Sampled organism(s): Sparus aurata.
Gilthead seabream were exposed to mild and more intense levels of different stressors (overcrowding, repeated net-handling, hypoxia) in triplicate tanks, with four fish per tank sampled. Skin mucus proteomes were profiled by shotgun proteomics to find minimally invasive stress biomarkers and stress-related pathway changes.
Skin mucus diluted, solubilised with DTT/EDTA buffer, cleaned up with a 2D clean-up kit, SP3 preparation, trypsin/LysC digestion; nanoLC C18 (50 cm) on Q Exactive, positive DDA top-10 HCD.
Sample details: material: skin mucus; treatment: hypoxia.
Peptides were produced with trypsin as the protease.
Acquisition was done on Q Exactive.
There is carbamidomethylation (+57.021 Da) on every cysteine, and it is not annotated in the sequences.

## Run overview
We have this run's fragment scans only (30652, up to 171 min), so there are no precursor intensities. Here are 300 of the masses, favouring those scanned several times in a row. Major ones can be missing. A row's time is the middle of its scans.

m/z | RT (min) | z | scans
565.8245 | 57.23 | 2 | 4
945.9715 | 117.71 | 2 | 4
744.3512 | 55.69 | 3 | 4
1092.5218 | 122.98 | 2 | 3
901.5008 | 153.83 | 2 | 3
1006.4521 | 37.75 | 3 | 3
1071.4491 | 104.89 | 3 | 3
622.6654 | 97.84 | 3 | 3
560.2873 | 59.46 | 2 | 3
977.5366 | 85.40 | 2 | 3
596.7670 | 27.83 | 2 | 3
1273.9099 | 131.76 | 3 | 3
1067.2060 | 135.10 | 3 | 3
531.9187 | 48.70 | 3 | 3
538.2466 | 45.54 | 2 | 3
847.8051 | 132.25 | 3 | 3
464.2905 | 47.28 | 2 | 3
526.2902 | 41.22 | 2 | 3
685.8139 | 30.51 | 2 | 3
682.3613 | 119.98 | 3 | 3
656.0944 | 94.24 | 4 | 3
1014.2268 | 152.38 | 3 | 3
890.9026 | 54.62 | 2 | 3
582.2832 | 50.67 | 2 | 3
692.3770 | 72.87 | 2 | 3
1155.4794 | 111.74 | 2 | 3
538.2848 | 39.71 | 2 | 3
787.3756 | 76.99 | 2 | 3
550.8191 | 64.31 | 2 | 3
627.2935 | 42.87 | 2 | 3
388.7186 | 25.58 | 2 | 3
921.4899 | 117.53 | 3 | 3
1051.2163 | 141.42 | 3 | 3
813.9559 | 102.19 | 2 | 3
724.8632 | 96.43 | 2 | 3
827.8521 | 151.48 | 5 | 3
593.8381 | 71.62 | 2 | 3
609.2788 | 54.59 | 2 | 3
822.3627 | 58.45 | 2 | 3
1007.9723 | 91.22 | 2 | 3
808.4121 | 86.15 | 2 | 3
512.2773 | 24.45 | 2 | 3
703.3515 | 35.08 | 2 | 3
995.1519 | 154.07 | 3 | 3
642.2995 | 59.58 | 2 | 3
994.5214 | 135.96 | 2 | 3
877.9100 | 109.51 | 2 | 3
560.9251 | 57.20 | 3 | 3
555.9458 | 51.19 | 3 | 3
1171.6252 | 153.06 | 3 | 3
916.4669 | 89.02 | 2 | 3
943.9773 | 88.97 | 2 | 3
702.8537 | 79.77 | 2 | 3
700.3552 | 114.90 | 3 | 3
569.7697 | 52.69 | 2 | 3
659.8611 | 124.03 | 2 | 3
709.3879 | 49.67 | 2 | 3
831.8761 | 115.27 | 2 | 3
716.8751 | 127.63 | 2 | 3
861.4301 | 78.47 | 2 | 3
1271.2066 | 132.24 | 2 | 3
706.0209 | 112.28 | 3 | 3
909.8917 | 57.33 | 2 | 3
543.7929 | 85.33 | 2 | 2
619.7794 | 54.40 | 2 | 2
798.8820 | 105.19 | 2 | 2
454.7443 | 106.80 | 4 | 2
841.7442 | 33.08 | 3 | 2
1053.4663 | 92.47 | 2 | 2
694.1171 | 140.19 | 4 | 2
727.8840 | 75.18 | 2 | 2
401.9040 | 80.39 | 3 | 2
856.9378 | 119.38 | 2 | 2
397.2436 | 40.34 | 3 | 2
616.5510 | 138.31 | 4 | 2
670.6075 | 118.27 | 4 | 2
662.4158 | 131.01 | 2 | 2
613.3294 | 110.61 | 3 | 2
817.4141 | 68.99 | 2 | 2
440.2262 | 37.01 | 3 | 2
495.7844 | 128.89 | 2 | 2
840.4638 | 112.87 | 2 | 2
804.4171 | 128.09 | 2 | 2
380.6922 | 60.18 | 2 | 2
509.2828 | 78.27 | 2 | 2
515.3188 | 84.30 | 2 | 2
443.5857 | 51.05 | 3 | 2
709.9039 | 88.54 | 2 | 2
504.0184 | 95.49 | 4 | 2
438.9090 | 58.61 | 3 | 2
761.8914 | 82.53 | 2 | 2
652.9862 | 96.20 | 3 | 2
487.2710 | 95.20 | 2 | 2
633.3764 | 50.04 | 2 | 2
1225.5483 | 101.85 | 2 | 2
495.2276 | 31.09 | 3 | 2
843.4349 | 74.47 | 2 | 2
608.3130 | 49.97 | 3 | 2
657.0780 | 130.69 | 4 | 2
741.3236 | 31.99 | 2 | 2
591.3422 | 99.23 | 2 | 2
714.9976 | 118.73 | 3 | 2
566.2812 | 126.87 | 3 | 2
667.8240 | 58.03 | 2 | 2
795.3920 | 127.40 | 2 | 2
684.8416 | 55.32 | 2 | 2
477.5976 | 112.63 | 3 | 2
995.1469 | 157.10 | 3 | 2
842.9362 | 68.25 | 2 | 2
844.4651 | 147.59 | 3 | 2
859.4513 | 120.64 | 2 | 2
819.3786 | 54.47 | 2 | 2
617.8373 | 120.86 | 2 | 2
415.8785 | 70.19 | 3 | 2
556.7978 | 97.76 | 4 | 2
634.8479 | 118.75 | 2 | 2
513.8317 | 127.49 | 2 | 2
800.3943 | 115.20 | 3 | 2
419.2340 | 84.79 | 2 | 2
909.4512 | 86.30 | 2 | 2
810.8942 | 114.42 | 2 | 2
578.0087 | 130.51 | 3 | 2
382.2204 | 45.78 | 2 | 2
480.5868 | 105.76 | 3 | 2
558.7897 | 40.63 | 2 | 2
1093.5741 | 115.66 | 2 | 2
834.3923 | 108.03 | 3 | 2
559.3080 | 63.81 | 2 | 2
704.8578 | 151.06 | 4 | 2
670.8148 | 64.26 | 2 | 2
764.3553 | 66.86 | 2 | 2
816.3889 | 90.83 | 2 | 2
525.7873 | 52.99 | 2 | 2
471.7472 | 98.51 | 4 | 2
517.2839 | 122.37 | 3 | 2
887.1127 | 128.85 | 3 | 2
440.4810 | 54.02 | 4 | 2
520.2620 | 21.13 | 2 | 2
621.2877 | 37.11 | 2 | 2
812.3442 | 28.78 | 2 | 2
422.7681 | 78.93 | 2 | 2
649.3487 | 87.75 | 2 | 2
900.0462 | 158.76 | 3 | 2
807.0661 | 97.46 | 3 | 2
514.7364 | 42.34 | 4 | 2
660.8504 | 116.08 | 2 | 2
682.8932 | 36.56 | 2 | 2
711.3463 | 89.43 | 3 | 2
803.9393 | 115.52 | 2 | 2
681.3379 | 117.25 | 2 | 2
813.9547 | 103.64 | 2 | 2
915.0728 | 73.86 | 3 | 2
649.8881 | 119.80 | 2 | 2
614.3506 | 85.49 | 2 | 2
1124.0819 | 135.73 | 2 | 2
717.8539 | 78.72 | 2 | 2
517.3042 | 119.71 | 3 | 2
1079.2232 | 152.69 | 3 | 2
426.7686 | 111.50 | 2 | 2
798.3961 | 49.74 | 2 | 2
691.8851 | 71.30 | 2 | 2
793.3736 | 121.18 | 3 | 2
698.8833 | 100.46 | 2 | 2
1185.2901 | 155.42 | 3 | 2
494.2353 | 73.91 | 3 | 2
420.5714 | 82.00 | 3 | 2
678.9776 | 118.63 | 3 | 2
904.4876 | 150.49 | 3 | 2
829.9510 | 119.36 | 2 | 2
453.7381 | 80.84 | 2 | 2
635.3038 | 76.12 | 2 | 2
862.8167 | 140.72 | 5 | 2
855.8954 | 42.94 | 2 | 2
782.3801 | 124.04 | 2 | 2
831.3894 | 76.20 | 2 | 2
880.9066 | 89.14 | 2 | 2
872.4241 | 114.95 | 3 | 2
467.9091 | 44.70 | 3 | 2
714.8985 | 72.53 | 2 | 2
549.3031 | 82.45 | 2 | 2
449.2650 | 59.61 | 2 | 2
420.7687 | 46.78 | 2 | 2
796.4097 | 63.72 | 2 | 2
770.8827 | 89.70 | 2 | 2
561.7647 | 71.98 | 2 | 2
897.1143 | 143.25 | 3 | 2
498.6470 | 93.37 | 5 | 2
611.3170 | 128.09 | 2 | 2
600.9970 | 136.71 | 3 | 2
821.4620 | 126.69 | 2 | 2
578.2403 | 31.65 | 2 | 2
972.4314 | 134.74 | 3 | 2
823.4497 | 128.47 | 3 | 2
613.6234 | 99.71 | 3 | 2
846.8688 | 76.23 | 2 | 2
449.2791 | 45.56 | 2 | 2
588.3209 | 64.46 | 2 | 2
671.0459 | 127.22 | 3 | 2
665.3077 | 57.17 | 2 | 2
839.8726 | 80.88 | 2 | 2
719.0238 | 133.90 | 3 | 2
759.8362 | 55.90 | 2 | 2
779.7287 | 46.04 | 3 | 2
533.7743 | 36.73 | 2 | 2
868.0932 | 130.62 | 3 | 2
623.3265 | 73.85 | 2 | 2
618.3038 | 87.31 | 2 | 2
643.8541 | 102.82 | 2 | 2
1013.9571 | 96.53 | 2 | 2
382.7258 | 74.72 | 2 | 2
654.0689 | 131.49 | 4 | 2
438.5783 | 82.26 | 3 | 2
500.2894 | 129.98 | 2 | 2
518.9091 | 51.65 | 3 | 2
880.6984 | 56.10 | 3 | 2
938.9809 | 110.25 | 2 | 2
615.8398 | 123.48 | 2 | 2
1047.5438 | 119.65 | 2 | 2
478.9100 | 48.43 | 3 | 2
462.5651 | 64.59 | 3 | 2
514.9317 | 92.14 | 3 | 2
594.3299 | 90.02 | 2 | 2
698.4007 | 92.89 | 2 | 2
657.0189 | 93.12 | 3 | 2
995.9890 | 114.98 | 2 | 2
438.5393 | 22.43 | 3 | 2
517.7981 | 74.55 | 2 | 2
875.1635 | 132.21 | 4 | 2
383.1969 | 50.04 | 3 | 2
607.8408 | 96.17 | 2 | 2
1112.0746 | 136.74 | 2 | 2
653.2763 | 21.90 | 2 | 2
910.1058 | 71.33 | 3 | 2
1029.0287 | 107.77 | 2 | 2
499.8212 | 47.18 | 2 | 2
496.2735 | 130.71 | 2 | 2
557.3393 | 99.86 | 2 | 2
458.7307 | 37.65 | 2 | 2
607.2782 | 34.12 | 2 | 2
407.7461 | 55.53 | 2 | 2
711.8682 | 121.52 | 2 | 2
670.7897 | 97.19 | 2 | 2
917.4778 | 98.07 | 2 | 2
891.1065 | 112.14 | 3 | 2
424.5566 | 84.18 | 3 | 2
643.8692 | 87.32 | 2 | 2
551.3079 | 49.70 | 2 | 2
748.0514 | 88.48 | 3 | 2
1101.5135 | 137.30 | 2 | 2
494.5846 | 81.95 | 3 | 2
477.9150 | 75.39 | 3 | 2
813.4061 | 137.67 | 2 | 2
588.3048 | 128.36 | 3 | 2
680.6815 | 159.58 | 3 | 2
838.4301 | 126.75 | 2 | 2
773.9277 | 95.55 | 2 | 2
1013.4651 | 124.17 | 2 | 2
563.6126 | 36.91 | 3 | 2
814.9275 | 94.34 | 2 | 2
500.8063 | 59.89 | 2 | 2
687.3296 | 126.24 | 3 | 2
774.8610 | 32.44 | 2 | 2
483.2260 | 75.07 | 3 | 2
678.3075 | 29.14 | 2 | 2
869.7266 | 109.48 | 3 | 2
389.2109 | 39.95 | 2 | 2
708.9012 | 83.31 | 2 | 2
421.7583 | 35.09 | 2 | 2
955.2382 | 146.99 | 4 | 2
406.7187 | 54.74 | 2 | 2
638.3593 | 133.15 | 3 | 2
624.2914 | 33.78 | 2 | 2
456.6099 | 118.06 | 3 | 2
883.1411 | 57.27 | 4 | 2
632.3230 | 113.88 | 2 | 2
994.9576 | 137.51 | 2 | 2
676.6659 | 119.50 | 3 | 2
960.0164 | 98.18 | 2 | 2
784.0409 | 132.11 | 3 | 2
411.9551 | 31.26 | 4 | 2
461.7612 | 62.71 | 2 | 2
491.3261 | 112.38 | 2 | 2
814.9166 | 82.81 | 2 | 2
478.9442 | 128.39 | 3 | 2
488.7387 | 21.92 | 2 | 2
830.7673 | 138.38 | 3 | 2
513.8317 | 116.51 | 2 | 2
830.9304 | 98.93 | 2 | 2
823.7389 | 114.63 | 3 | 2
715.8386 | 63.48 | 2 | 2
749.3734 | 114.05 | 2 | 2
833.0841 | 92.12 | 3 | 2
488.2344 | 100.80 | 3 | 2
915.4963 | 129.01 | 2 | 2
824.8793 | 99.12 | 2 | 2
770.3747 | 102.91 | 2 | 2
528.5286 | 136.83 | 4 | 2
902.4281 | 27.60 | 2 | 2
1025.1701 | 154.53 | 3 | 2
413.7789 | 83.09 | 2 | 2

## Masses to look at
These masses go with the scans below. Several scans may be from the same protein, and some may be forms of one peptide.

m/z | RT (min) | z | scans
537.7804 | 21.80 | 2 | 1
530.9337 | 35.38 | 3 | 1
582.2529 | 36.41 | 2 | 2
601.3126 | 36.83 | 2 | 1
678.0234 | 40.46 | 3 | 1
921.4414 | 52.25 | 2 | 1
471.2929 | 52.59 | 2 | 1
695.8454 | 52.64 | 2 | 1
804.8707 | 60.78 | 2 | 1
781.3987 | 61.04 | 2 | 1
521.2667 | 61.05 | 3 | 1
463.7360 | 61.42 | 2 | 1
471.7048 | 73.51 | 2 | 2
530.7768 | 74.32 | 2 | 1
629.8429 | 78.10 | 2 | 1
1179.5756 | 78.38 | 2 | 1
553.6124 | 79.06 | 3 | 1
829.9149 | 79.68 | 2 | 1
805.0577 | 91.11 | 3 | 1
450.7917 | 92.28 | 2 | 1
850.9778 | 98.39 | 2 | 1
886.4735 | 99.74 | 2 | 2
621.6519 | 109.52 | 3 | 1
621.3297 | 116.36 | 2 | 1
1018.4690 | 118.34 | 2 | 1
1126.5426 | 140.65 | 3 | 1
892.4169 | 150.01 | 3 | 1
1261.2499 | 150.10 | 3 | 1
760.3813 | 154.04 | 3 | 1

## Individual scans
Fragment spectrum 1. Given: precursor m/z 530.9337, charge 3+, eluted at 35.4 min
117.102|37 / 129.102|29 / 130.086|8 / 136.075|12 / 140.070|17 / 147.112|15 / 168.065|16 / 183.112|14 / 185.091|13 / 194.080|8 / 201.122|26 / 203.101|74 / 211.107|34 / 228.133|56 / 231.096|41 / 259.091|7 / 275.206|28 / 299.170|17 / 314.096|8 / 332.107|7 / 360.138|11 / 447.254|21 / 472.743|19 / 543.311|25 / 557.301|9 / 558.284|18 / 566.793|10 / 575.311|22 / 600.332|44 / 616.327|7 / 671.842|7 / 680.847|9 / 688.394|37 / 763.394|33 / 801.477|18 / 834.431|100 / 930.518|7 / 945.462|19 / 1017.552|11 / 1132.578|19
Proposed peptide: TEEVDSEIIQGDKK
Match confidence: confident
Source protein: Keratin 97 (LOC115578798, A0A671TRP5) (or a close relative)
Identified fragments: 129.102 (y1-H2O), 130.086 (y1-NH3), 147.112 (y1), 203.101 (a2), 231.096 (b2), 259.091 (internal-EE), 275.206 (y2), 314.096 (internal-DSE-H2O), 332.107 (internal-DSE), 360.138 (b3), 447.254 (y4), 557.301 (y5-H2O), 558.284 (y5-NH3), 566.793 (y10++), 575.311 (y5), 616.327 (y11++), 671.842 (y12-H2O++), 680.847 (y12++), 688.394 (y6), 801.477 (y7), 930.518 (y8), 1017.552 (y9), 1132.578 (y10)
Apparently also in the isolation window: VQAYGPGLEK (2+), giving 228.133 (b2), 299.170 (b3), 543.311 (y5), 600.332 (y6), 763.394 (y7), 834.431 (y8)

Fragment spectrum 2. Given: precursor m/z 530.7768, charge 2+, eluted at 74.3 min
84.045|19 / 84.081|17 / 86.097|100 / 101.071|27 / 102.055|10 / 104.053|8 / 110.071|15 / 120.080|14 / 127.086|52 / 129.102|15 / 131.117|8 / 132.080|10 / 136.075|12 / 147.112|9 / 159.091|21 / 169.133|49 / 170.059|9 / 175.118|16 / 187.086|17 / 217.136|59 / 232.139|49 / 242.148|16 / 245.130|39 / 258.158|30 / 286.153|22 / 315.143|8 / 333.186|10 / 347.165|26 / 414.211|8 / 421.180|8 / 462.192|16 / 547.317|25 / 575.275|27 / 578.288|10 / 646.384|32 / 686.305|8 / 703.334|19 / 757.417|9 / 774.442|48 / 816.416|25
Proposed peptide: LMLQIDN[Deamidated]GR
Match confidence: confident
Source protein: Keratin 97 (LOC115578798, A0A671TRP5) (or a close relative)
Identified fragments: 84.045 (imm(Q-NH3)), 86.097 (imm(L/I)), 101.071 (imm(Q)), 104.053 (imm(M)), 175.118 (y1), 217.136 (a2), 232.139 (y2), 242.148 (internal-LQ), 245.130 (b2), 347.165 (y3), 462.192 (y4), 575.275 (y5), 686.305 (y6-NH3), 703.334 (y6), 816.416 (y7)

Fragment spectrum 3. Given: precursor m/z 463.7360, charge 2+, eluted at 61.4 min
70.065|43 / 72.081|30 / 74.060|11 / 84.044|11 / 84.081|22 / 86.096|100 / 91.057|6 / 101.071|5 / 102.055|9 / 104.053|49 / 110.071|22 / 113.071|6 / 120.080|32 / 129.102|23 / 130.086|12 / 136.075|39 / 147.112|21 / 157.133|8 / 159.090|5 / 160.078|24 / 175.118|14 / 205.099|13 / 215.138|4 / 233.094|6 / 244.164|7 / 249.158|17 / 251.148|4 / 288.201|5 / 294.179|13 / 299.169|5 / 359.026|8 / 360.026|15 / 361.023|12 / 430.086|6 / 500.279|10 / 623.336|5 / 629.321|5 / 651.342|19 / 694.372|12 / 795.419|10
Proposed peptide: MTASEIFK
Match confidence: confident
Source protein: Myosin Ic, paralog b (MYO1C, A0A671Y6T2)
Identified fragments: 74.060 (imm(T)), 84.044 (imm(E-H2O)), 84.081 (imm(K-NH3)), 86.096 (imm(L/I)), 102.055 (imm(E)), 104.053 (imm(M)), 120.080 (imm(F)), 129.102 (y1-H2O), 130.086 (y1-NH3), 147.112 (y1), 205.099 (a2), 233.094 (b2), 294.179 (y2), 623.336 (y5), 694.372 (y6), 795.419 (y7)

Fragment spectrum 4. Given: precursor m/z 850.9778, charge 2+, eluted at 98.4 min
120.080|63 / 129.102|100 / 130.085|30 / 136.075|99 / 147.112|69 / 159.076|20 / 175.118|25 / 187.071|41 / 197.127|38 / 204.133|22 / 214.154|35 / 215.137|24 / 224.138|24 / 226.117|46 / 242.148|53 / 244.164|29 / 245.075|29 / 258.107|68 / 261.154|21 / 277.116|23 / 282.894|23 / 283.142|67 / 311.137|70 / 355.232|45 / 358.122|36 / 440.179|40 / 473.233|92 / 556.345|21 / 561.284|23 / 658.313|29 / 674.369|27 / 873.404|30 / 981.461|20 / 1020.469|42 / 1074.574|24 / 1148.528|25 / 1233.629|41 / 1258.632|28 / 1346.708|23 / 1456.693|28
Proposed peptide: QLLLTSNSAVIVEEGK
Match confidence: fairly confident
Source protein: Myosin Ic, paralog b (MYO1C, A0A671Y6T2)
Identified fragments: 129.102 (y1-H2O), 130.085 (y1-NH3), 147.112 (y1), 204.133 (y2), 214.154 (a2), 224.138 (b2-H2O), 242.148 (b2), 355.232 (b3), 561.284 (y5), 674.369 (y6), 1233.629 (y12), 1346.708 (y13)

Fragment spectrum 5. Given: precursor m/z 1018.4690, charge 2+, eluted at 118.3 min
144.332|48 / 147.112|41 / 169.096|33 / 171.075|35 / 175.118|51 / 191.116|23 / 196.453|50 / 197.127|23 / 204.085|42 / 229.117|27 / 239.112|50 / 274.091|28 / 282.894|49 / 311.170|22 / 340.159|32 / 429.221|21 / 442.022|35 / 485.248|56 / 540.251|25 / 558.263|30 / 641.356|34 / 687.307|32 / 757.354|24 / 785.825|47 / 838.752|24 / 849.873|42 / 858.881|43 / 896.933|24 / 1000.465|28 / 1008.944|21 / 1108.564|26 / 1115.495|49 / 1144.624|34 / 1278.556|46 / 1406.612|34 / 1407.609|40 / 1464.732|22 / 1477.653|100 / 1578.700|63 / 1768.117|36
Proposed peptide: unassigned

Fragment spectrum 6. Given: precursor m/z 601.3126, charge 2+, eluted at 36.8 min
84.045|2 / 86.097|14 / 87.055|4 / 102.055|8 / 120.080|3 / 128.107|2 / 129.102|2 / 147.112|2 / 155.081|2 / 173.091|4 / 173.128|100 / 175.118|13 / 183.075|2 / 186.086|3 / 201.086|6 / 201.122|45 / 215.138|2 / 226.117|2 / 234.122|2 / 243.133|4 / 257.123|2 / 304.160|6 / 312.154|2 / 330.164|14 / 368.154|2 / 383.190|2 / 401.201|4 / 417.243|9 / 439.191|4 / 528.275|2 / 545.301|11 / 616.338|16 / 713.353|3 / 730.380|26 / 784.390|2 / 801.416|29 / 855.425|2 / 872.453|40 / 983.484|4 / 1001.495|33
Proposed peptide: SLEAANAQLER
Match confidence: confident
Source protein: Keratin 97 (LOC115578798, A0A671TRP5) (or a close relative)
Identified fragments: 84.045 (imm(E-H2O)), 86.097 (imm(L/I)), 87.055 (imm(N)), 102.055 (imm(E)), 173.091 (internal-EA-CO), 173.128 (a2), 175.118 (y1), 183.075 (internal-EA-H2O), 186.086 (internal-AN), 201.086 (internal-EA), 201.122 (b2), 215.138 (internal-LE-CO), 243.133 (internal-LE), 257.123 (internal-AAN), 304.160 (y2), 312.154 (b3-H2O), 330.164 (b3), 383.190 (b4-H2O), 401.201 (b4), 417.243 (y3), 528.275 (y4-NH3), 545.301 (y4), 616.338 (y5), 713.353 (y6-NH3), 730.380 (y6), 784.390 (y7-NH3), 801.416 (y7), 855.425 (y8-NH3), 872.453 (y8), 983.484 (y9-H2O), 1001.495 (y9)

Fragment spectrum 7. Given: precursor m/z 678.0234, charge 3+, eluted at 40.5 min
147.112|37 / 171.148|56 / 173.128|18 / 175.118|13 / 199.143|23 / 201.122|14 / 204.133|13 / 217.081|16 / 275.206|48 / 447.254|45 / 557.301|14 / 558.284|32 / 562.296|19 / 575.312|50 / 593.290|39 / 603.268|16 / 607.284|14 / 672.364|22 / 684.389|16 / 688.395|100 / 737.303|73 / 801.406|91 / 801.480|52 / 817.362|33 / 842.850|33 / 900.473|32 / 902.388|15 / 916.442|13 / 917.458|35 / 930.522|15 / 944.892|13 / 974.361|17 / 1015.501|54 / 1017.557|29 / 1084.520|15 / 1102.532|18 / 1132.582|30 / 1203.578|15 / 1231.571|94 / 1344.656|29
Against scan 1, this peptide measures about 441.27 Da heavier. Shared peaks include scan 1's y2, y4, y5, y6, y7, y8, y9 and y10. Shifted by that mass: scan 1's b2 to 672.364 (b6 here), b3 to 801.406 (b7 here).
Proposed peptide: VVSRTEEVDSEIIQGDKK
Match confidence: confident
Source protein: Keratin 97 (LOC115578798, A0A671TRP5) (or a close relative)
Identified fragments: 147.112 (y1), 171.148 (a2), 199.143 (b2), 217.081 (internal-SE), 275.206 (y2), 447.254 (y4), 557.301 (y5-H2O), 558.284 (y5-NH3), 575.312 (y5), 607.284 (b11-H2O++), 672.364 (b6), 688.395 (y6), 801.406 (b7), 801.480 (y7), 900.473 (b8), 917.458 (y16++), 930.522 (y8), 1015.501 (b9), 1017.557 (y9), 1084.520 (b10-H2O), 1102.532 (b10), 1132.582 (y10), 1203.578 (a11), 1231.571 (b11), 1344.656 (b12)

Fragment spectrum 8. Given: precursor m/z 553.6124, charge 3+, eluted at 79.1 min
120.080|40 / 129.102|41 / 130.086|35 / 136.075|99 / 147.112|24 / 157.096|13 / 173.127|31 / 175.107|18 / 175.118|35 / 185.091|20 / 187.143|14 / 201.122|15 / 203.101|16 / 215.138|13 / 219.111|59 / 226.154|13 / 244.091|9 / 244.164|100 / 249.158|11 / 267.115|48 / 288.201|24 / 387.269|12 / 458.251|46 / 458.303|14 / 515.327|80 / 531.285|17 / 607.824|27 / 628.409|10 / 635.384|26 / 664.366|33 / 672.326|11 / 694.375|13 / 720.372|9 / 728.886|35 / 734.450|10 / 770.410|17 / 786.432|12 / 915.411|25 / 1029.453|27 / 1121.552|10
Proposed peptide: YMEAQHLTGGLVDPK
Match confidence: tentative
Source protein: Envoplakin a (evpla, A0A671YGU6), if the peptide is right
Identified fragments: 129.102 (y1-H2O), 130.086 (y1-NH3), 136.075 (imm(Y)), 147.112 (y1), 226.154 (y2-H2O), 244.164 (y2), 267.115 (a2), 786.432 (y8)
Apparently also in the isolation window: SLDRAEAGDNLGALVR (3+), giving 175.118 (y1), 201.122 (b2), 387.269 (y3), 515.327 (y5), 672.326 (b6), 915.411 (b9), 1029.453 (b10)

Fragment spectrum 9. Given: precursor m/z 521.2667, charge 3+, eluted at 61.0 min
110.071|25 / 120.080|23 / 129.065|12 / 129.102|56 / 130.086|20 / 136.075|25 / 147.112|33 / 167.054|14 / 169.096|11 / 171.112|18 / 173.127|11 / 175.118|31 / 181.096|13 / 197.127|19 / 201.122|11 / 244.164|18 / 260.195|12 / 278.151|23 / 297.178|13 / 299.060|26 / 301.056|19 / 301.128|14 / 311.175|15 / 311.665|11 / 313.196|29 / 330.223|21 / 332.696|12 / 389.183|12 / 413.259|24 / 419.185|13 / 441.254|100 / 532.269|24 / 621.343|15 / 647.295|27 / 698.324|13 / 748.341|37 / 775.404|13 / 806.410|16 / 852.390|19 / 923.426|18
Proposed peptide: RGVQPTASNMLEMK
Match confidence: fairly confident
Source protein: Cysteine rich secretory protein 3 (CRISP3, A0A671VSM2)
Identified fragments: 129.102 (y1-H2O), 130.086 (y1-NH3), 147.112 (y1), 278.151 (y2), 311.175 (b6-H2O++), 311.665 (b6-NH3++), 313.196 (b3), 389.183 (y3-H2O), 413.259 (a4), 441.254 (b4), 621.343 (b6-H2O), 852.390 (y7), 923.426 (y8)

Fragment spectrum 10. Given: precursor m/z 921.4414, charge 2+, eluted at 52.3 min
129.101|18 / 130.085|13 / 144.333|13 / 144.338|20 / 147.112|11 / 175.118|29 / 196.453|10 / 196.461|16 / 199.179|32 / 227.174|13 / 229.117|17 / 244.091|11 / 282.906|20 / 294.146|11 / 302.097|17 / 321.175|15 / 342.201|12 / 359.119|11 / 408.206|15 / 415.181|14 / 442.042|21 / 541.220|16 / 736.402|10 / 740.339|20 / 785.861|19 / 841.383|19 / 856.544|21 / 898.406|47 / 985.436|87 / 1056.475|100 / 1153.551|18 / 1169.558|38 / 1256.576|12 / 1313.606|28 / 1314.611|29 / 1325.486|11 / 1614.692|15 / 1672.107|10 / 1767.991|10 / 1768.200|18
Proposed peptide: no confident match

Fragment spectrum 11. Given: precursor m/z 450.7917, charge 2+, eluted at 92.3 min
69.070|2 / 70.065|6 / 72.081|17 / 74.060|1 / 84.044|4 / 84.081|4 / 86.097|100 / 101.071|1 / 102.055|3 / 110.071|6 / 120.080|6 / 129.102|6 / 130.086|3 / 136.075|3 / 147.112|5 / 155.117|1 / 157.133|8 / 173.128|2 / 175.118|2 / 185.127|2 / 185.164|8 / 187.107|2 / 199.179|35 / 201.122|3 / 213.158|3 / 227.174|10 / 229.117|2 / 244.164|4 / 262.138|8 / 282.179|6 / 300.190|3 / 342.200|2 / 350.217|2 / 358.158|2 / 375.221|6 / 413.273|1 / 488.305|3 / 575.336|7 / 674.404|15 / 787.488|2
Proposed peptide: LIVSLLDK
Match confidence: confident
Source protein: calpain-2 (LOC115597148, A0A671YQ70)
Identified fragments: 72.081 (imm(V)), 84.081 (imm(K-NH3)), 86.097 (imm(L/I)), 129.102 (y1-H2O), 130.086 (y1-NH3), 147.112 (y1), 173.128 (internal-SL-CO), 185.164 (internal-IV-CO), 187.107 (internal-VS), 199.179 (a2), 201.122 (internal-SL), 213.158 (internal-IV), 227.174 (b2), 229.117 (internal-LD), 262.138 (y2), 282.179 (internal-IVS-H2O), 300.190 (internal-IVS), 342.200 (internal-LLD), 375.221 (y3), 413.273 (b4), 488.305 (y4), 575.336 (y5), 674.404 (y6), 787.488 (y7)

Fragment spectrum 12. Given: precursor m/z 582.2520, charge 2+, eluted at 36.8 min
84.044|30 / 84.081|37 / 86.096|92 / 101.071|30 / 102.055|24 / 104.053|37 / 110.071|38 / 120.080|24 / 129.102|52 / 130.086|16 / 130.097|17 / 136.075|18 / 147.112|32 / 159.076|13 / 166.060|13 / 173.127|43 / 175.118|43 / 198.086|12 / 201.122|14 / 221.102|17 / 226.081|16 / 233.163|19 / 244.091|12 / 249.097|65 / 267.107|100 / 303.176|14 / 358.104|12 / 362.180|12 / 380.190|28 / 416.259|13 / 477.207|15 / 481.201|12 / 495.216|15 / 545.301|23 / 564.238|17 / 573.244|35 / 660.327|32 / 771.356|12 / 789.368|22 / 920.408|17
Proposed peptide: QDMEDEIQR
Match confidence: confident
Source protein: Envoplakin a (evpla, A0A671YGU6)
Identified fragments: 84.044 (imm(E-H2O)), 86.096 (imm(L/I)), 101.071 (a1), 102.055 (imm(E)), 104.053 (imm(M)), 175.118 (y1), 226.081 (b2-H2O), 244.091 (b2), 303.176 (y2), 358.104 (b3-NH3), 416.259 (y3), 545.301 (y4), 573.244 (precursor-H2O++), 660.327 (y5), 771.356 (y6-H2O), 789.368 (y6), 920.408 (y7)

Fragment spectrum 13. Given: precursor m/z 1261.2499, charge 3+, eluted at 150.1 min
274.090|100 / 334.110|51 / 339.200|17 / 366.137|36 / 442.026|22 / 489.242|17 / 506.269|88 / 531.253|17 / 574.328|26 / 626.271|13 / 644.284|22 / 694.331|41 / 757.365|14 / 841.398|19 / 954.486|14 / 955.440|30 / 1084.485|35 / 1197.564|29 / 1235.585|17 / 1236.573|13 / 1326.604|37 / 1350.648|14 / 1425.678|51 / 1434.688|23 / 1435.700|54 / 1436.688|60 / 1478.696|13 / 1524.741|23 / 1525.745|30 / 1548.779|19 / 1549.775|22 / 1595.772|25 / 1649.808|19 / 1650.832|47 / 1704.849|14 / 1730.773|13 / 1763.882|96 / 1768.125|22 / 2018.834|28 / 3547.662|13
Proposed peptide: GSDWLGDQDAIHYMTEQAPAAVVELENFGMPFSR
Match confidence: fairly confident
Source protein: Succinate dehydrogenase [ubiquinone] flavoprotein subunit, mitochondrial (SDHA, A0A0F6MX15)
Identified fragments: 339.200 (internal-PAAV), 489.242 (y4-NH3), 506.269 (y4), 694.331 (y6), 841.398 (y7), 955.440 (y8), 1084.485 (y9), 1197.564 (y10), 1326.604 (y11), 1425.678 (y12), 1524.741 (y13), 1525.745 (y13 isotope), 1595.772 (y14), 1649.808 (y15-NH3), 1763.882 (y16), 2018.834 (b18)

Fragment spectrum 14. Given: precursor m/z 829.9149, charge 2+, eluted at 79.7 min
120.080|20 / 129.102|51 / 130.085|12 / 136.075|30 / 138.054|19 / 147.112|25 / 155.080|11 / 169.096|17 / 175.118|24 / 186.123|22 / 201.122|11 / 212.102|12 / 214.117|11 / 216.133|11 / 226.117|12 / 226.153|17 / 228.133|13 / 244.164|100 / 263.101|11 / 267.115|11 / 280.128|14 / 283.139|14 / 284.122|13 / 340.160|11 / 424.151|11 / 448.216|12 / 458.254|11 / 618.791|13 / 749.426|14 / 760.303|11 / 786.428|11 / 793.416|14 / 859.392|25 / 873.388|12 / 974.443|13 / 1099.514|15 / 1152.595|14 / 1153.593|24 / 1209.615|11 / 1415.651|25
Proposed peptide: YMEAQHLTGGLVDPK
Match confidence: confident
Source protein: Envoplakin a (evpla, A0A671YGU6)
Identified fragments: 129.102 (y1-H2O), 130.085 (y1-NH3), 136.075 (imm(Y)), 147.112 (y1), 226.153 (y2-H2O), 228.133 (internal-GGL), 244.164 (y2), 267.115 (a2), 424.151 (b3), 458.254 (y4), 760.303 (b6), 786.428 (y8), 873.388 (b7), 974.443 (b8), 1415.651 (b13)

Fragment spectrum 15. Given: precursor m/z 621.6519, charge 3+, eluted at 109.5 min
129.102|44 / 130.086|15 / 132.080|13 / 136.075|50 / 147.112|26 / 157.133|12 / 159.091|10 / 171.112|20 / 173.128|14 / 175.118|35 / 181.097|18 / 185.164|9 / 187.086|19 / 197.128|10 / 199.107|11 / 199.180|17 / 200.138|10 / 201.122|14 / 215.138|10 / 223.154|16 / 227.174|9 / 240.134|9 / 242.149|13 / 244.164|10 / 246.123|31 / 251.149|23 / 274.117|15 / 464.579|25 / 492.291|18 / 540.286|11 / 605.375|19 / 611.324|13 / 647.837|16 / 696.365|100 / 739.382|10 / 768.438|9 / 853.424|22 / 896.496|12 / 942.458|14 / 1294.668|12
Proposed peptide: SWPTPPAALTEASEHLR
Match confidence: fairly confident
Source protein: Myosin Ic, paralog b (MYO1C, A0A671Y6T2)
Identified fragments: 159.091 (imm(W)), 175.118 (y1), 240.134 (internal-PAA), 246.123 (a2), 274.117 (b2), 647.837 (y12++), 696.365 (y13++), 942.458 (y8), 1294.668 (y12)

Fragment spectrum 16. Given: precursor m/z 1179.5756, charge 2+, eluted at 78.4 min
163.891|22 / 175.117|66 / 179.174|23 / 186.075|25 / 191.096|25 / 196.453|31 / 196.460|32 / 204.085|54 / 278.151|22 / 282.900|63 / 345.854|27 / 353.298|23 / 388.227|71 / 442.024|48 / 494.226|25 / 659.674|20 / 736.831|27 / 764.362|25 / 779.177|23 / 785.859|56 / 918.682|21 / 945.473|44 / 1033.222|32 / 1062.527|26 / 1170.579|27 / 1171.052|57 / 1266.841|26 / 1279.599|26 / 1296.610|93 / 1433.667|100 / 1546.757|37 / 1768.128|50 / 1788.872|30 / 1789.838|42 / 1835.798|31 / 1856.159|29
Proposed peptide: LNDQVNQLHSTYNSLQDNVR
Match confidence: fairly confident
Source protein: Envoplakin a (evpla, A0A671YGU6)
Identified fragments: 175.117 (y1), 388.227 (y3), 764.362 (b13++), 945.473 (y8), 1062.527 (b9), 1170.579 (precursor-H2O++), 1171.052 (precursor-NH3++), 1279.599 (y11-NH3), 1296.610 (y11), 1433.667 (y12), 1546.757 (y13), 1788.872 (y15)

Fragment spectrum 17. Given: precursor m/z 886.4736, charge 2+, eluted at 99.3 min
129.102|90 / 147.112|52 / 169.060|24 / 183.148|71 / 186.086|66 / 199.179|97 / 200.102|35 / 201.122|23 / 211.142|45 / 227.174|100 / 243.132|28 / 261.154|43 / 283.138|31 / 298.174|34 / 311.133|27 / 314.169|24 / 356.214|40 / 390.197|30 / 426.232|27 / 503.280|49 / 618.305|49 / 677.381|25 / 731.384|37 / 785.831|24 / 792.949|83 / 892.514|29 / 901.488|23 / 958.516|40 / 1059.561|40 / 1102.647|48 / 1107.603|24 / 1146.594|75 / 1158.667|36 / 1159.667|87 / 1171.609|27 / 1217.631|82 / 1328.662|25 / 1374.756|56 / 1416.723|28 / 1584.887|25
Proposed peptide: LLEAQASTGGIIDIENK
Match confidence: confident
Source protein: Envoplakin a (evpla, A0A671YGU6)
Identified fragments: 129.102 (y1-H2O), 147.112 (y1), 199.179 (a2), 200.102 (internal-AQ), 227.174 (b2), 243.132 (internal-LE), 261.154 (y2), 314.169 (internal-LEA), 356.214 (b3), 390.197 (y3), 503.280 (y4), 618.305 (y5), 731.384 (y6), 901.488 (y8), 958.516 (y9), 1059.561 (y10), 1146.594 (y11), 1217.631 (y12), 1328.662 (y13-NH3), 1416.723 (y14)

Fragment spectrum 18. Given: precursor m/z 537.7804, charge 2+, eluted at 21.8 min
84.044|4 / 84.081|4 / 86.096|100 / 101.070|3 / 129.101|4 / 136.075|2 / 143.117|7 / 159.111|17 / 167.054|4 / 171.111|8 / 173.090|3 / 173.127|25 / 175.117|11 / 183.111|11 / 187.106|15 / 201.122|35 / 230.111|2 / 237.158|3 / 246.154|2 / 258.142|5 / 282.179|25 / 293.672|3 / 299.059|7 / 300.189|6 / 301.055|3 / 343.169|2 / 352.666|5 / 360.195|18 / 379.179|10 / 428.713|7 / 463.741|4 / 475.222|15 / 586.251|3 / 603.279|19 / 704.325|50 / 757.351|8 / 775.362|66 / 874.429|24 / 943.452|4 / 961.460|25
Proposed peptide: ISVATQDNAR
Match confidence: confident
Source protein: Keratin 97 (LOC115578798, A0A671TRP5) (or a close relative)
Identified fragments: 84.044 (imm(Q-NH3)), 86.096 (imm(L/I)), 101.070 (imm(Q)), 143.117 (internal-VA-CO), 159.111 (internal-SV-CO), 171.111 (internal-VA), 173.090 (internal-AT), 173.127 (a2), 175.117 (y1), 183.111 (b2-H2O), 187.106 (internal-SV), 201.122 (b2), 230.111 (internal-TQ), 246.154 (y2), 258.142 (internal-SVA), 282.179 (b3-H2O), 300.189 (b3), 343.169 (y3-NH3), 352.666 (y6++), 360.195 (y3), 379.179 (y7-H2O++), 428.713 (y8-H2O++), 475.222 (y4), 586.251 (y5-NH3), 603.279 (y5), 704.325 (y6), 757.351 (y7-H2O), 775.362 (y7), 874.429 (y8), 943.452 (y9-H2O), 961.460 (y9)

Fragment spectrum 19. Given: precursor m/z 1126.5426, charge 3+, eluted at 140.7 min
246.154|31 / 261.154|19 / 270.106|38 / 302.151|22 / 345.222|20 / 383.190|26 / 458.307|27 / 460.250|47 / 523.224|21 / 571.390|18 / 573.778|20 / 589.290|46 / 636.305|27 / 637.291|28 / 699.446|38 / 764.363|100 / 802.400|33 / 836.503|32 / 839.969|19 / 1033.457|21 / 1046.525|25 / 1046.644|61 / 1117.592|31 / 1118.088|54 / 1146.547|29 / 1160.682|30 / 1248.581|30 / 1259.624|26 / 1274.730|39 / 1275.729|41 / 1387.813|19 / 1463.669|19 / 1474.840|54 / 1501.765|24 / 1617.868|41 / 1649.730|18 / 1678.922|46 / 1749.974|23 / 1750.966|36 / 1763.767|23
Proposed peptide: AHQADLQPGDIILEINGENTSDMLNVEAQNK
Match confidence: confident
Source protein: PDZ and LIM domain protein 2 (PDLIM2, A0A671U7W3)
Identified fragments: 261.154 (y2), 270.106 (internal-PGD), 383.190 (internal-PGDI), 460.250 (y4), 523.224 (b5), 573.778 (b11++), 589.290 (y5), 636.305 (b6), 764.363 (b7), 802.400 (y7), 1033.457 (b10), 1046.525 (y9), 1146.547 (b11), 1248.581 (y11), 1259.624 (b12), 1463.669 (y13), 1501.765 (b14), 1649.730 (y15), 1763.767 (y16)

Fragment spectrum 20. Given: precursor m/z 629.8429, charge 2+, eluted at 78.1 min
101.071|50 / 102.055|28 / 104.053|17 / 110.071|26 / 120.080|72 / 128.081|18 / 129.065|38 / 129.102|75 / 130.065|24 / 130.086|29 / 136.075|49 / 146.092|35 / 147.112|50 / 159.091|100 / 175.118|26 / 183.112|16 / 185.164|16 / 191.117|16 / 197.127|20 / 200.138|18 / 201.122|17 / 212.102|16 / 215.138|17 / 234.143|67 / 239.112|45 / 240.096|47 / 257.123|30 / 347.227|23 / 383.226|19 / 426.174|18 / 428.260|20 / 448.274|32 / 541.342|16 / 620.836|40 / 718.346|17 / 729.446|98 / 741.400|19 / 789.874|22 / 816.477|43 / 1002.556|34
Proposed peptide: QQWSPALTISK
Match confidence: confident
Source protein: E2 ubiquitin-conjugating enzyme (UBE2D1, A0A671YZP1)
Identified fragments: 101.071 (a1), 129.102 (y1-H2O), 130.086 (y1-NH3), 147.112 (y1), 159.091 (imm(W)), 183.112 (internal-IS-H2O), 197.127 (internal-LT-H2O), 201.122 (internal-IS), 215.138 (internal-LT), 234.143 (y2), 239.112 (b2-H2O), 240.096 (b2-NH3), 257.123 (b2), 347.227 (y3), 383.226 (internal-PALT), 426.174 (b3-NH3), 448.274 (y4), 620.836 (precursor-H2O++), 729.446 (y7), 816.477 (y8), 1002.556 (y9)

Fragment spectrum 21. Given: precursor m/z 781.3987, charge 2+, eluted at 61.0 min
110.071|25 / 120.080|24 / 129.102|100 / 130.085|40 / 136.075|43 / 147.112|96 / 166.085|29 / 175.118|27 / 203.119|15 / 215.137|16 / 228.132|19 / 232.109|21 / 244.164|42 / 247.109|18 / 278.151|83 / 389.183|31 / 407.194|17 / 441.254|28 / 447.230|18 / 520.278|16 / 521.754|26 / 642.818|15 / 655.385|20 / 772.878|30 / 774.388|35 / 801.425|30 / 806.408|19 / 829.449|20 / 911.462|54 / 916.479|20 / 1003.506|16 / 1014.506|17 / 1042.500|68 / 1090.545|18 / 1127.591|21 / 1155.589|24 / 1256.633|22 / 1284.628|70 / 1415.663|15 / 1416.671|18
The same neutral mass as scan 9, at another charge and at about the same time. Recurring here: scan 9's b4, y1 and y2.
Proposed peptide: RGVQPTASNMLEMK
Match confidence: fairly confident
Source protein: Cysteine rich secretory protein 3 (CRISP3, A0A671VSM2)
Identified fragments: 129.102 (y1-H2O), 130.085 (y1-NH3), 147.112 (y1), 228.132 (internal-VQ), 278.151 (y2), 389.183 (y3-H2O), 407.194 (y3), 441.254 (b4), 447.230 (b9-H2O++), 520.278 (y4), 521.754 (b10++), 642.818 (b12++), 772.878 (precursor-NH3++), 911.462 (b9), 1014.506 (a10), 1042.500 (b10), 1127.591 (a11), 1155.589 (b11), 1256.633 (a12), 1284.628 (b12), 1415.663 (b13), 1416.671 (b13 isotope)

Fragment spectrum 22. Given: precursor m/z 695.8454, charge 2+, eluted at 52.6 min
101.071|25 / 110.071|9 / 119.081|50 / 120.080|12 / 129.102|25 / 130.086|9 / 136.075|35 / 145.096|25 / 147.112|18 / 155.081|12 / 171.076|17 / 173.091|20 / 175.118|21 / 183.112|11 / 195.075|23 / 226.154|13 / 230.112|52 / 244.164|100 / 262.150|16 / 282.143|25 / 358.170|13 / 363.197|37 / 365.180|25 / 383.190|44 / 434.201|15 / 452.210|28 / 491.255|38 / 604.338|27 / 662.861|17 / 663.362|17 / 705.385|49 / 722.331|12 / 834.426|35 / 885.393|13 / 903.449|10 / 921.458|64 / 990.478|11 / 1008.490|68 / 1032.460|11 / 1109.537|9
Proposed peptide: [Gln->pyro-Glu]-QVATSSETLQTSR
Match confidence: confident
Source protein: Keratin 97 (LOC115578798, A0A671TRP5) (or a close relative)
Identified fragments: 101.071 (imm(Q)), 145.096 (internal-AT-CO), 155.081 (internal-AT-H2O), 173.091 (internal-AT), 175.118 (y1), 183.112 (a2), 262.150 (y2), 282.143 (b3), 363.197 (y3), 365.180 (b4-H2O), 383.190 (b4), 452.210 (b5-H2O), 491.255 (y4), 604.338 (y5), 705.385 (y6), 834.426 (y7), 903.449 (y8-H2O), 921.458 (y8), 990.478 (y9-H2O), 1008.490 (y9), 1109.537 (y10)
Apparently also in the isolation window: TQQFYYEADPK (2+), giving 147.112 (y1), 230.112 (b2), 244.164 (y2), 358.170 (b3), 722.331 (y6), 885.393 (y7), 1032.460 (y8)

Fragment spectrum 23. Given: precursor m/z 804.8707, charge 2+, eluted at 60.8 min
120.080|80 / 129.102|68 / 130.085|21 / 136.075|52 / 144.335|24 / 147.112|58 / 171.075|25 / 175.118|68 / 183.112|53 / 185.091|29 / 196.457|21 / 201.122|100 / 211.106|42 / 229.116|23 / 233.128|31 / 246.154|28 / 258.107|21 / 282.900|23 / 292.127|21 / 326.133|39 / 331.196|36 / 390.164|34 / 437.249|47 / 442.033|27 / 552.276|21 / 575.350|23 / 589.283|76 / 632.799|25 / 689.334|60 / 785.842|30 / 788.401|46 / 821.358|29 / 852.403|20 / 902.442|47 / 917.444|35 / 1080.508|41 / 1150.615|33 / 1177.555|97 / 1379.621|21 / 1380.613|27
Proposed peptide: EVDSPYEVHDYVR via the M+1 peak
Match confidence: confident
Source protein: GRB10 interacting GYF protein 2 (GIGYF2, A0A671Z0I3)
Identified fragments: 136.075 (imm(Y)), 175.118 (y1), 185.091 (internal-SP), 201.122 (a2), 211.106 (b2-H2O), 229.116 (b2), 326.133 (b3-H2O), 390.164 (internal-PYE), 437.249 (y3), 552.276 (y4), 589.283 (y9++), 632.799 (y10++), 689.334 (y5), 788.401 (y6), 917.444 (y7), 1080.508 (y8), 1177.555 (y9), 1379.621 (y11), 1380.613 (y11 isotope)

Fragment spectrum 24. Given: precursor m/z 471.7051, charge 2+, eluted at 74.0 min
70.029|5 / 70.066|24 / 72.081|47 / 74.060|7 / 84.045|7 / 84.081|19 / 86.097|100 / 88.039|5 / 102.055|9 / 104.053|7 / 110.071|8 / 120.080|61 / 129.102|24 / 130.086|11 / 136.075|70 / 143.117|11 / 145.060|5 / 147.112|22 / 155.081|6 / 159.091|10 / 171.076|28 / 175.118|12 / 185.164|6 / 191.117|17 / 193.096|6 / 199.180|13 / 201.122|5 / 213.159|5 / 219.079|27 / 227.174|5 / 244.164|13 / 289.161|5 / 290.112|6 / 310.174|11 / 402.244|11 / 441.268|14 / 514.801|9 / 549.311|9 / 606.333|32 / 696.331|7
Proposed peptide: DMEAWYK
Match confidence: fairly confident
Source protein: Keratin 97 (LOC115578798, A0A671TRP5) (or a close relative)
Identified fragments: 84.045 (imm(E-H2O)), 84.081 (imm(K-NH3)), 88.039 (a1), 102.055 (imm(E)), 104.053 (imm(M)), 129.102 (y1-H2O), 130.086 (y1-NH3), 136.075 (imm(Y)), 147.112 (y1), 159.091 (imm(W)), 219.079 (a2), 310.174 (y2), 696.331 (y5)

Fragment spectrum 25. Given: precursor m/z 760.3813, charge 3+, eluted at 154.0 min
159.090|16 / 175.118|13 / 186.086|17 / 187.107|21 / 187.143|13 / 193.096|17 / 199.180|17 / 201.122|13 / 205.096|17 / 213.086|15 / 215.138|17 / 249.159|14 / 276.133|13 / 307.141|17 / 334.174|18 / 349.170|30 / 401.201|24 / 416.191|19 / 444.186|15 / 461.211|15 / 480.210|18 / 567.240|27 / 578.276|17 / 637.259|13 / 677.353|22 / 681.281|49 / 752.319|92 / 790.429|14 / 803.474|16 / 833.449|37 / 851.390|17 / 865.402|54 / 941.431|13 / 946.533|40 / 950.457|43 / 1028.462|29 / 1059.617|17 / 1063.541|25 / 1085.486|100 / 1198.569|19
Proposed peptide: VSFQEYLTLIGYLANSMSDK
Match confidence: confident
Source protein: Protein S100-A16-like (si:ch211-105c13.3, A0A671XBP9)
Identified fragments: 186.086 (internal-AN), 187.107 (b2), 187.143 (internal-LT-CO), 215.138 (internal-LT), 276.133 (internal-FQ), 334.174 (b3), 349.170 (y3), 480.210 (y4), 567.240 (y5), 681.281 (y6), 752.319 (y7), 865.402 (y8), 950.457 (b8-H2O), 1028.462 (y9), 1063.541 (b9-H2O), 1085.486 (y10), 1198.569 (y11)

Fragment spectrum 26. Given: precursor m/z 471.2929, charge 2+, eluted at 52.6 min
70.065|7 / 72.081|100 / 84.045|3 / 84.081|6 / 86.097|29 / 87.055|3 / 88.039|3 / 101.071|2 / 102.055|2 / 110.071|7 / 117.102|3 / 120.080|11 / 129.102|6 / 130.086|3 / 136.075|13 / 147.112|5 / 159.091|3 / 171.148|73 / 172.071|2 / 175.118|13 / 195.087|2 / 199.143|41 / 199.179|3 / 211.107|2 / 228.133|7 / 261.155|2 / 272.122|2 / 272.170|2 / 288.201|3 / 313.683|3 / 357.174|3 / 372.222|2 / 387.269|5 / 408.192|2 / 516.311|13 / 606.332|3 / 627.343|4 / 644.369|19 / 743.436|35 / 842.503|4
Proposed peptide: VVVQEVLR
Match confidence: confident
Source protein: Envoplakin a (evpla, A0A671YGU6)
Identified fragments: 72.081 (imm(V)), 84.045 (imm(E-H2O)), 86.097 (imm(L/I)), 101.071 (imm(Q)), 102.055 (imm(E)), 171.148 (a2), 175.118 (y1), 199.143 (b2), 228.133 (internal-VQ), 288.201 (y2), 313.683 (y5-H2O++), 357.174 (internal-VQE), 372.222 (y6++), 387.269 (y3), 516.311 (y4), 627.343 (y5-NH3), 644.369 (y5), 743.436 (y6), 842.503 (y7)

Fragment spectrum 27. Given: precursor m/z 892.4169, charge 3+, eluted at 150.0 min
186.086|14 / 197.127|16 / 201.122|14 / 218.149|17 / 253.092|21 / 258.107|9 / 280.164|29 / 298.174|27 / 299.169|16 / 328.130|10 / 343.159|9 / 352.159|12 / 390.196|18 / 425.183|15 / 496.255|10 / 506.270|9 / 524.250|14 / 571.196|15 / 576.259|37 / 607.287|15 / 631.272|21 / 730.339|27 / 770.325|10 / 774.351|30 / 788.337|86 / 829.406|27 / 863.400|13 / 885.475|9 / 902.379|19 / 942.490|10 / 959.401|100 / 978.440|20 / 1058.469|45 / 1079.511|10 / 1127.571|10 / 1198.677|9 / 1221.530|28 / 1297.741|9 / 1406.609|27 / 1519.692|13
Proposed peptide: unassigned

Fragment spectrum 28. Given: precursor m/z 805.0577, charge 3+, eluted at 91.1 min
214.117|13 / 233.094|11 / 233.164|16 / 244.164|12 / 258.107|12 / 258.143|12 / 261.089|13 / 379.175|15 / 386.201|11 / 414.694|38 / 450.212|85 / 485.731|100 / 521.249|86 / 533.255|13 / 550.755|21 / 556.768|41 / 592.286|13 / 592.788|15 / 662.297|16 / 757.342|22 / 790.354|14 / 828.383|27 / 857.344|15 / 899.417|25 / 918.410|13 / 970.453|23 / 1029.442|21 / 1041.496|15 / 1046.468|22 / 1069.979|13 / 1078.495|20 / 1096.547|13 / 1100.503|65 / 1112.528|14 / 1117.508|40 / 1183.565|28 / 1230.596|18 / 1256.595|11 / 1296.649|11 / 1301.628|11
Proposed peptide: RAEEEAAAAAAAALAQQQEEEQK
Match confidence: confident
Source protein: GRB10 interacting GYF protein 2 (GIGYF2, A0A671Z0I3)
Identified fragments: 214.117 (internal-AAA), 258.107 (internal-QE), 258.143 (y2-NH3), 379.175 (b7++), 386.201 (y3-H2O), 414.694 (b8++), 450.212 (b9++), 485.731 (b10++), 521.249 (b11++), 533.255 (y4), 556.768 (b12++), 592.286 (b13++), 592.788 (b13++ isotope), 662.297 (y5), 757.342 (b7), 790.354 (y6), 828.383 (b8), 899.417 (b9), 918.410 (y7), 970.453 (b10), 1029.442 (y8-NH3), 1041.496 (b11), 1046.468 (y8), 1112.528 (b12), 1117.508 (y9), 1183.565 (b13), 1230.596 (y10), 1296.649 (b14), 1301.628 (y11)

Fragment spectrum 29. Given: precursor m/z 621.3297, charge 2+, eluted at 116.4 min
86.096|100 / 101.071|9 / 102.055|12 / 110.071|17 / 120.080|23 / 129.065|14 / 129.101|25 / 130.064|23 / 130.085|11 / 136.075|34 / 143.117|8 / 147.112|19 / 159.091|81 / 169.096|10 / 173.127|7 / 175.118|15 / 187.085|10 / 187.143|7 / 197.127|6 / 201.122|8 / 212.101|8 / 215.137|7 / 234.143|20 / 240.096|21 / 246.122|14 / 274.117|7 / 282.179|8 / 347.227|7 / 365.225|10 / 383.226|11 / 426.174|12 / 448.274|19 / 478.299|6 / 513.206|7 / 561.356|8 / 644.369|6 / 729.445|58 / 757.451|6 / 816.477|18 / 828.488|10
Relative to scan 20, this peptide measures about 17.03 Da lighter. Recurring here: scan 20's y1, y2, y3, y4, y7 and y8. Moved by the same mass: scan 20's b2 to 240.096.
Proposed peptide: [Gln->pyro-Glu]-QQWSPALTISK
Match confidence: confident
Source protein: E2 ubiquitin-conjugating enzyme (UBE2D1, A0A671YZP1)
Identified fragments: 86.096 (imm(L/I)), 101.071 (imm(Q)), 129.101 (y1-H2O), 130.085 (y1-NH3), 147.112 (y1), 159.091 (imm(W)), 169.096 (internal-PA), 173.127 (internal-IS-CO), 187.143 (internal-LT-CO), 197.127 (internal-LT-H2O), 201.122 (internal-IS), 212.101 (a2), 215.137 (internal-LT), 234.143 (y2), 240.096 (b2), 246.122 (internal-WS-CO), 274.117 (internal-WS), 282.179 (internal-PAL), 347.227 (y3), 365.225 (y7++), 383.226 (internal-PALT), 426.174 (b3), 448.274 (y4), 513.206 (b4), 561.356 (y5), 729.445 (y7), 816.477 (y8)

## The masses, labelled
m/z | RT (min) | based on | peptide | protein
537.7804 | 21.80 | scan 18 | ISVATQDNAR | Keratin 97 (A0A671TRP5) (or a close relative)
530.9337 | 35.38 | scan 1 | TEEVDSEIIQGDKK | Keratin 97 (A0A671TRP5) (or a close relative)
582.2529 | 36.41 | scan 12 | QDMEDEIQR | evpla
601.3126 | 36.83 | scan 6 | SLEAANAQLER | Keratin 97 (A0A671TRP5) (or a close relative)
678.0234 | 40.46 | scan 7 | VVSRTEEVDSEIIQGDKK | Keratin 97 (A0A671TRP5) (or a close relative)
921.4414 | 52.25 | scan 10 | unknown | -
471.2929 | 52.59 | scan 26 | VVVQEVLR | evpla
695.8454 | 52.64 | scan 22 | [Gln->pyro-Glu]-QVATSSETLQTSR | Keratin 97 (A0A671TRP5) (or a close relative)
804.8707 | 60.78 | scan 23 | EVDSPYEVHDYVR via the M+1 peak | GIGYF2
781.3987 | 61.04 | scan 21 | RGVQPTASNMLEMK | CRISP3
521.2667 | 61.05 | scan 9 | RGVQPTASNMLEMK | CRISP3
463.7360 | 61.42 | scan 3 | MTASEIFK | MYO1C
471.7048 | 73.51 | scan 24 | DMEAWYK | Keratin 97 (A0A671TRP5) (or a close relative)
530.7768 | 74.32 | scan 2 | LMLQIDN[Deamidated]GR | Keratin 97 (A0A671TRP5) (or a close relative)
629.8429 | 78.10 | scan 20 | QQWSPALTISK | UBE2D1
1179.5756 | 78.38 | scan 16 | LNDQVNQLHSTYNSLQDNVR | evpla
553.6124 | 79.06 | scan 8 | YMEAQHLTGGLVDPK (uncertain) | evpla, if the peptide is right
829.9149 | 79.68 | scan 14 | YMEAQHLTGGLVDPK | evpla
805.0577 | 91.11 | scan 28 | RAEEEAAAAAAAALAQQQEEEQK | GIGYF2
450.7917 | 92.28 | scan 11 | LIVSLLDK | calpain-2 (A0A671YQ70)
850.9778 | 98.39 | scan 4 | QLLLTSNSAVIVEEGK | MYO1C
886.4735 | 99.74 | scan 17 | LLEAQASTGGIIDIENK | evpla
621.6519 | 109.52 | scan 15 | SWPTPPAALTEASEHLR | MYO1C
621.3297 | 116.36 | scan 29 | [Gln->pyro-Glu]-QQWSPALTISK | UBE2D1
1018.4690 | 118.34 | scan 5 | unknown | -
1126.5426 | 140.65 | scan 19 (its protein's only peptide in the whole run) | AHQADLQPGDIILEINGENTSDMLNVEAQNK | PDLIM2 (rests on one peptide)
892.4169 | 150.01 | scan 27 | unknown | -
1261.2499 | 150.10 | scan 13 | GSDWLGDQDAIHYMTEQAPAAVVELENFGMPFSR | SDHA
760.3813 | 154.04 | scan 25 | VSFQEYLTLIGYLANSMSDK | si:ch211-105c13.3

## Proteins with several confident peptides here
- Scans 1, 2, 6, 7, 18, 22 and 24: 7 peptides of Keratin 97 (LOC115578798, A0A671TRP5). These scans cover residues 88-98, 128-146, 254-260, 269-281 and 413-430 of its 430 residues.
- Scans 3, 4 and 15: 3 peptides of Myosin Ic, paralog b (MYO1C, A0A671Y6T2). These scans cover residues 870-886, 913-920 and 977-992 of its 1108 residues.
- Scans 12, 14, 16, 17 and 26: 5 peptides of Envoplakin a (evpla, A0A671YGU6). These scans cover residues 1246-1265, 1343-1350, 1524-1532, 1817-1833 and 1893-1907 of its 1991 residues. Scan 8 may belong here too.
- Scans 23 and 28: 2 peptides of GRB10 interacting GYF protein 2 (GIGYF2, A0A671Z0I3). These scans cover residues 921-943 and 1228-1240 of its 1353 residues.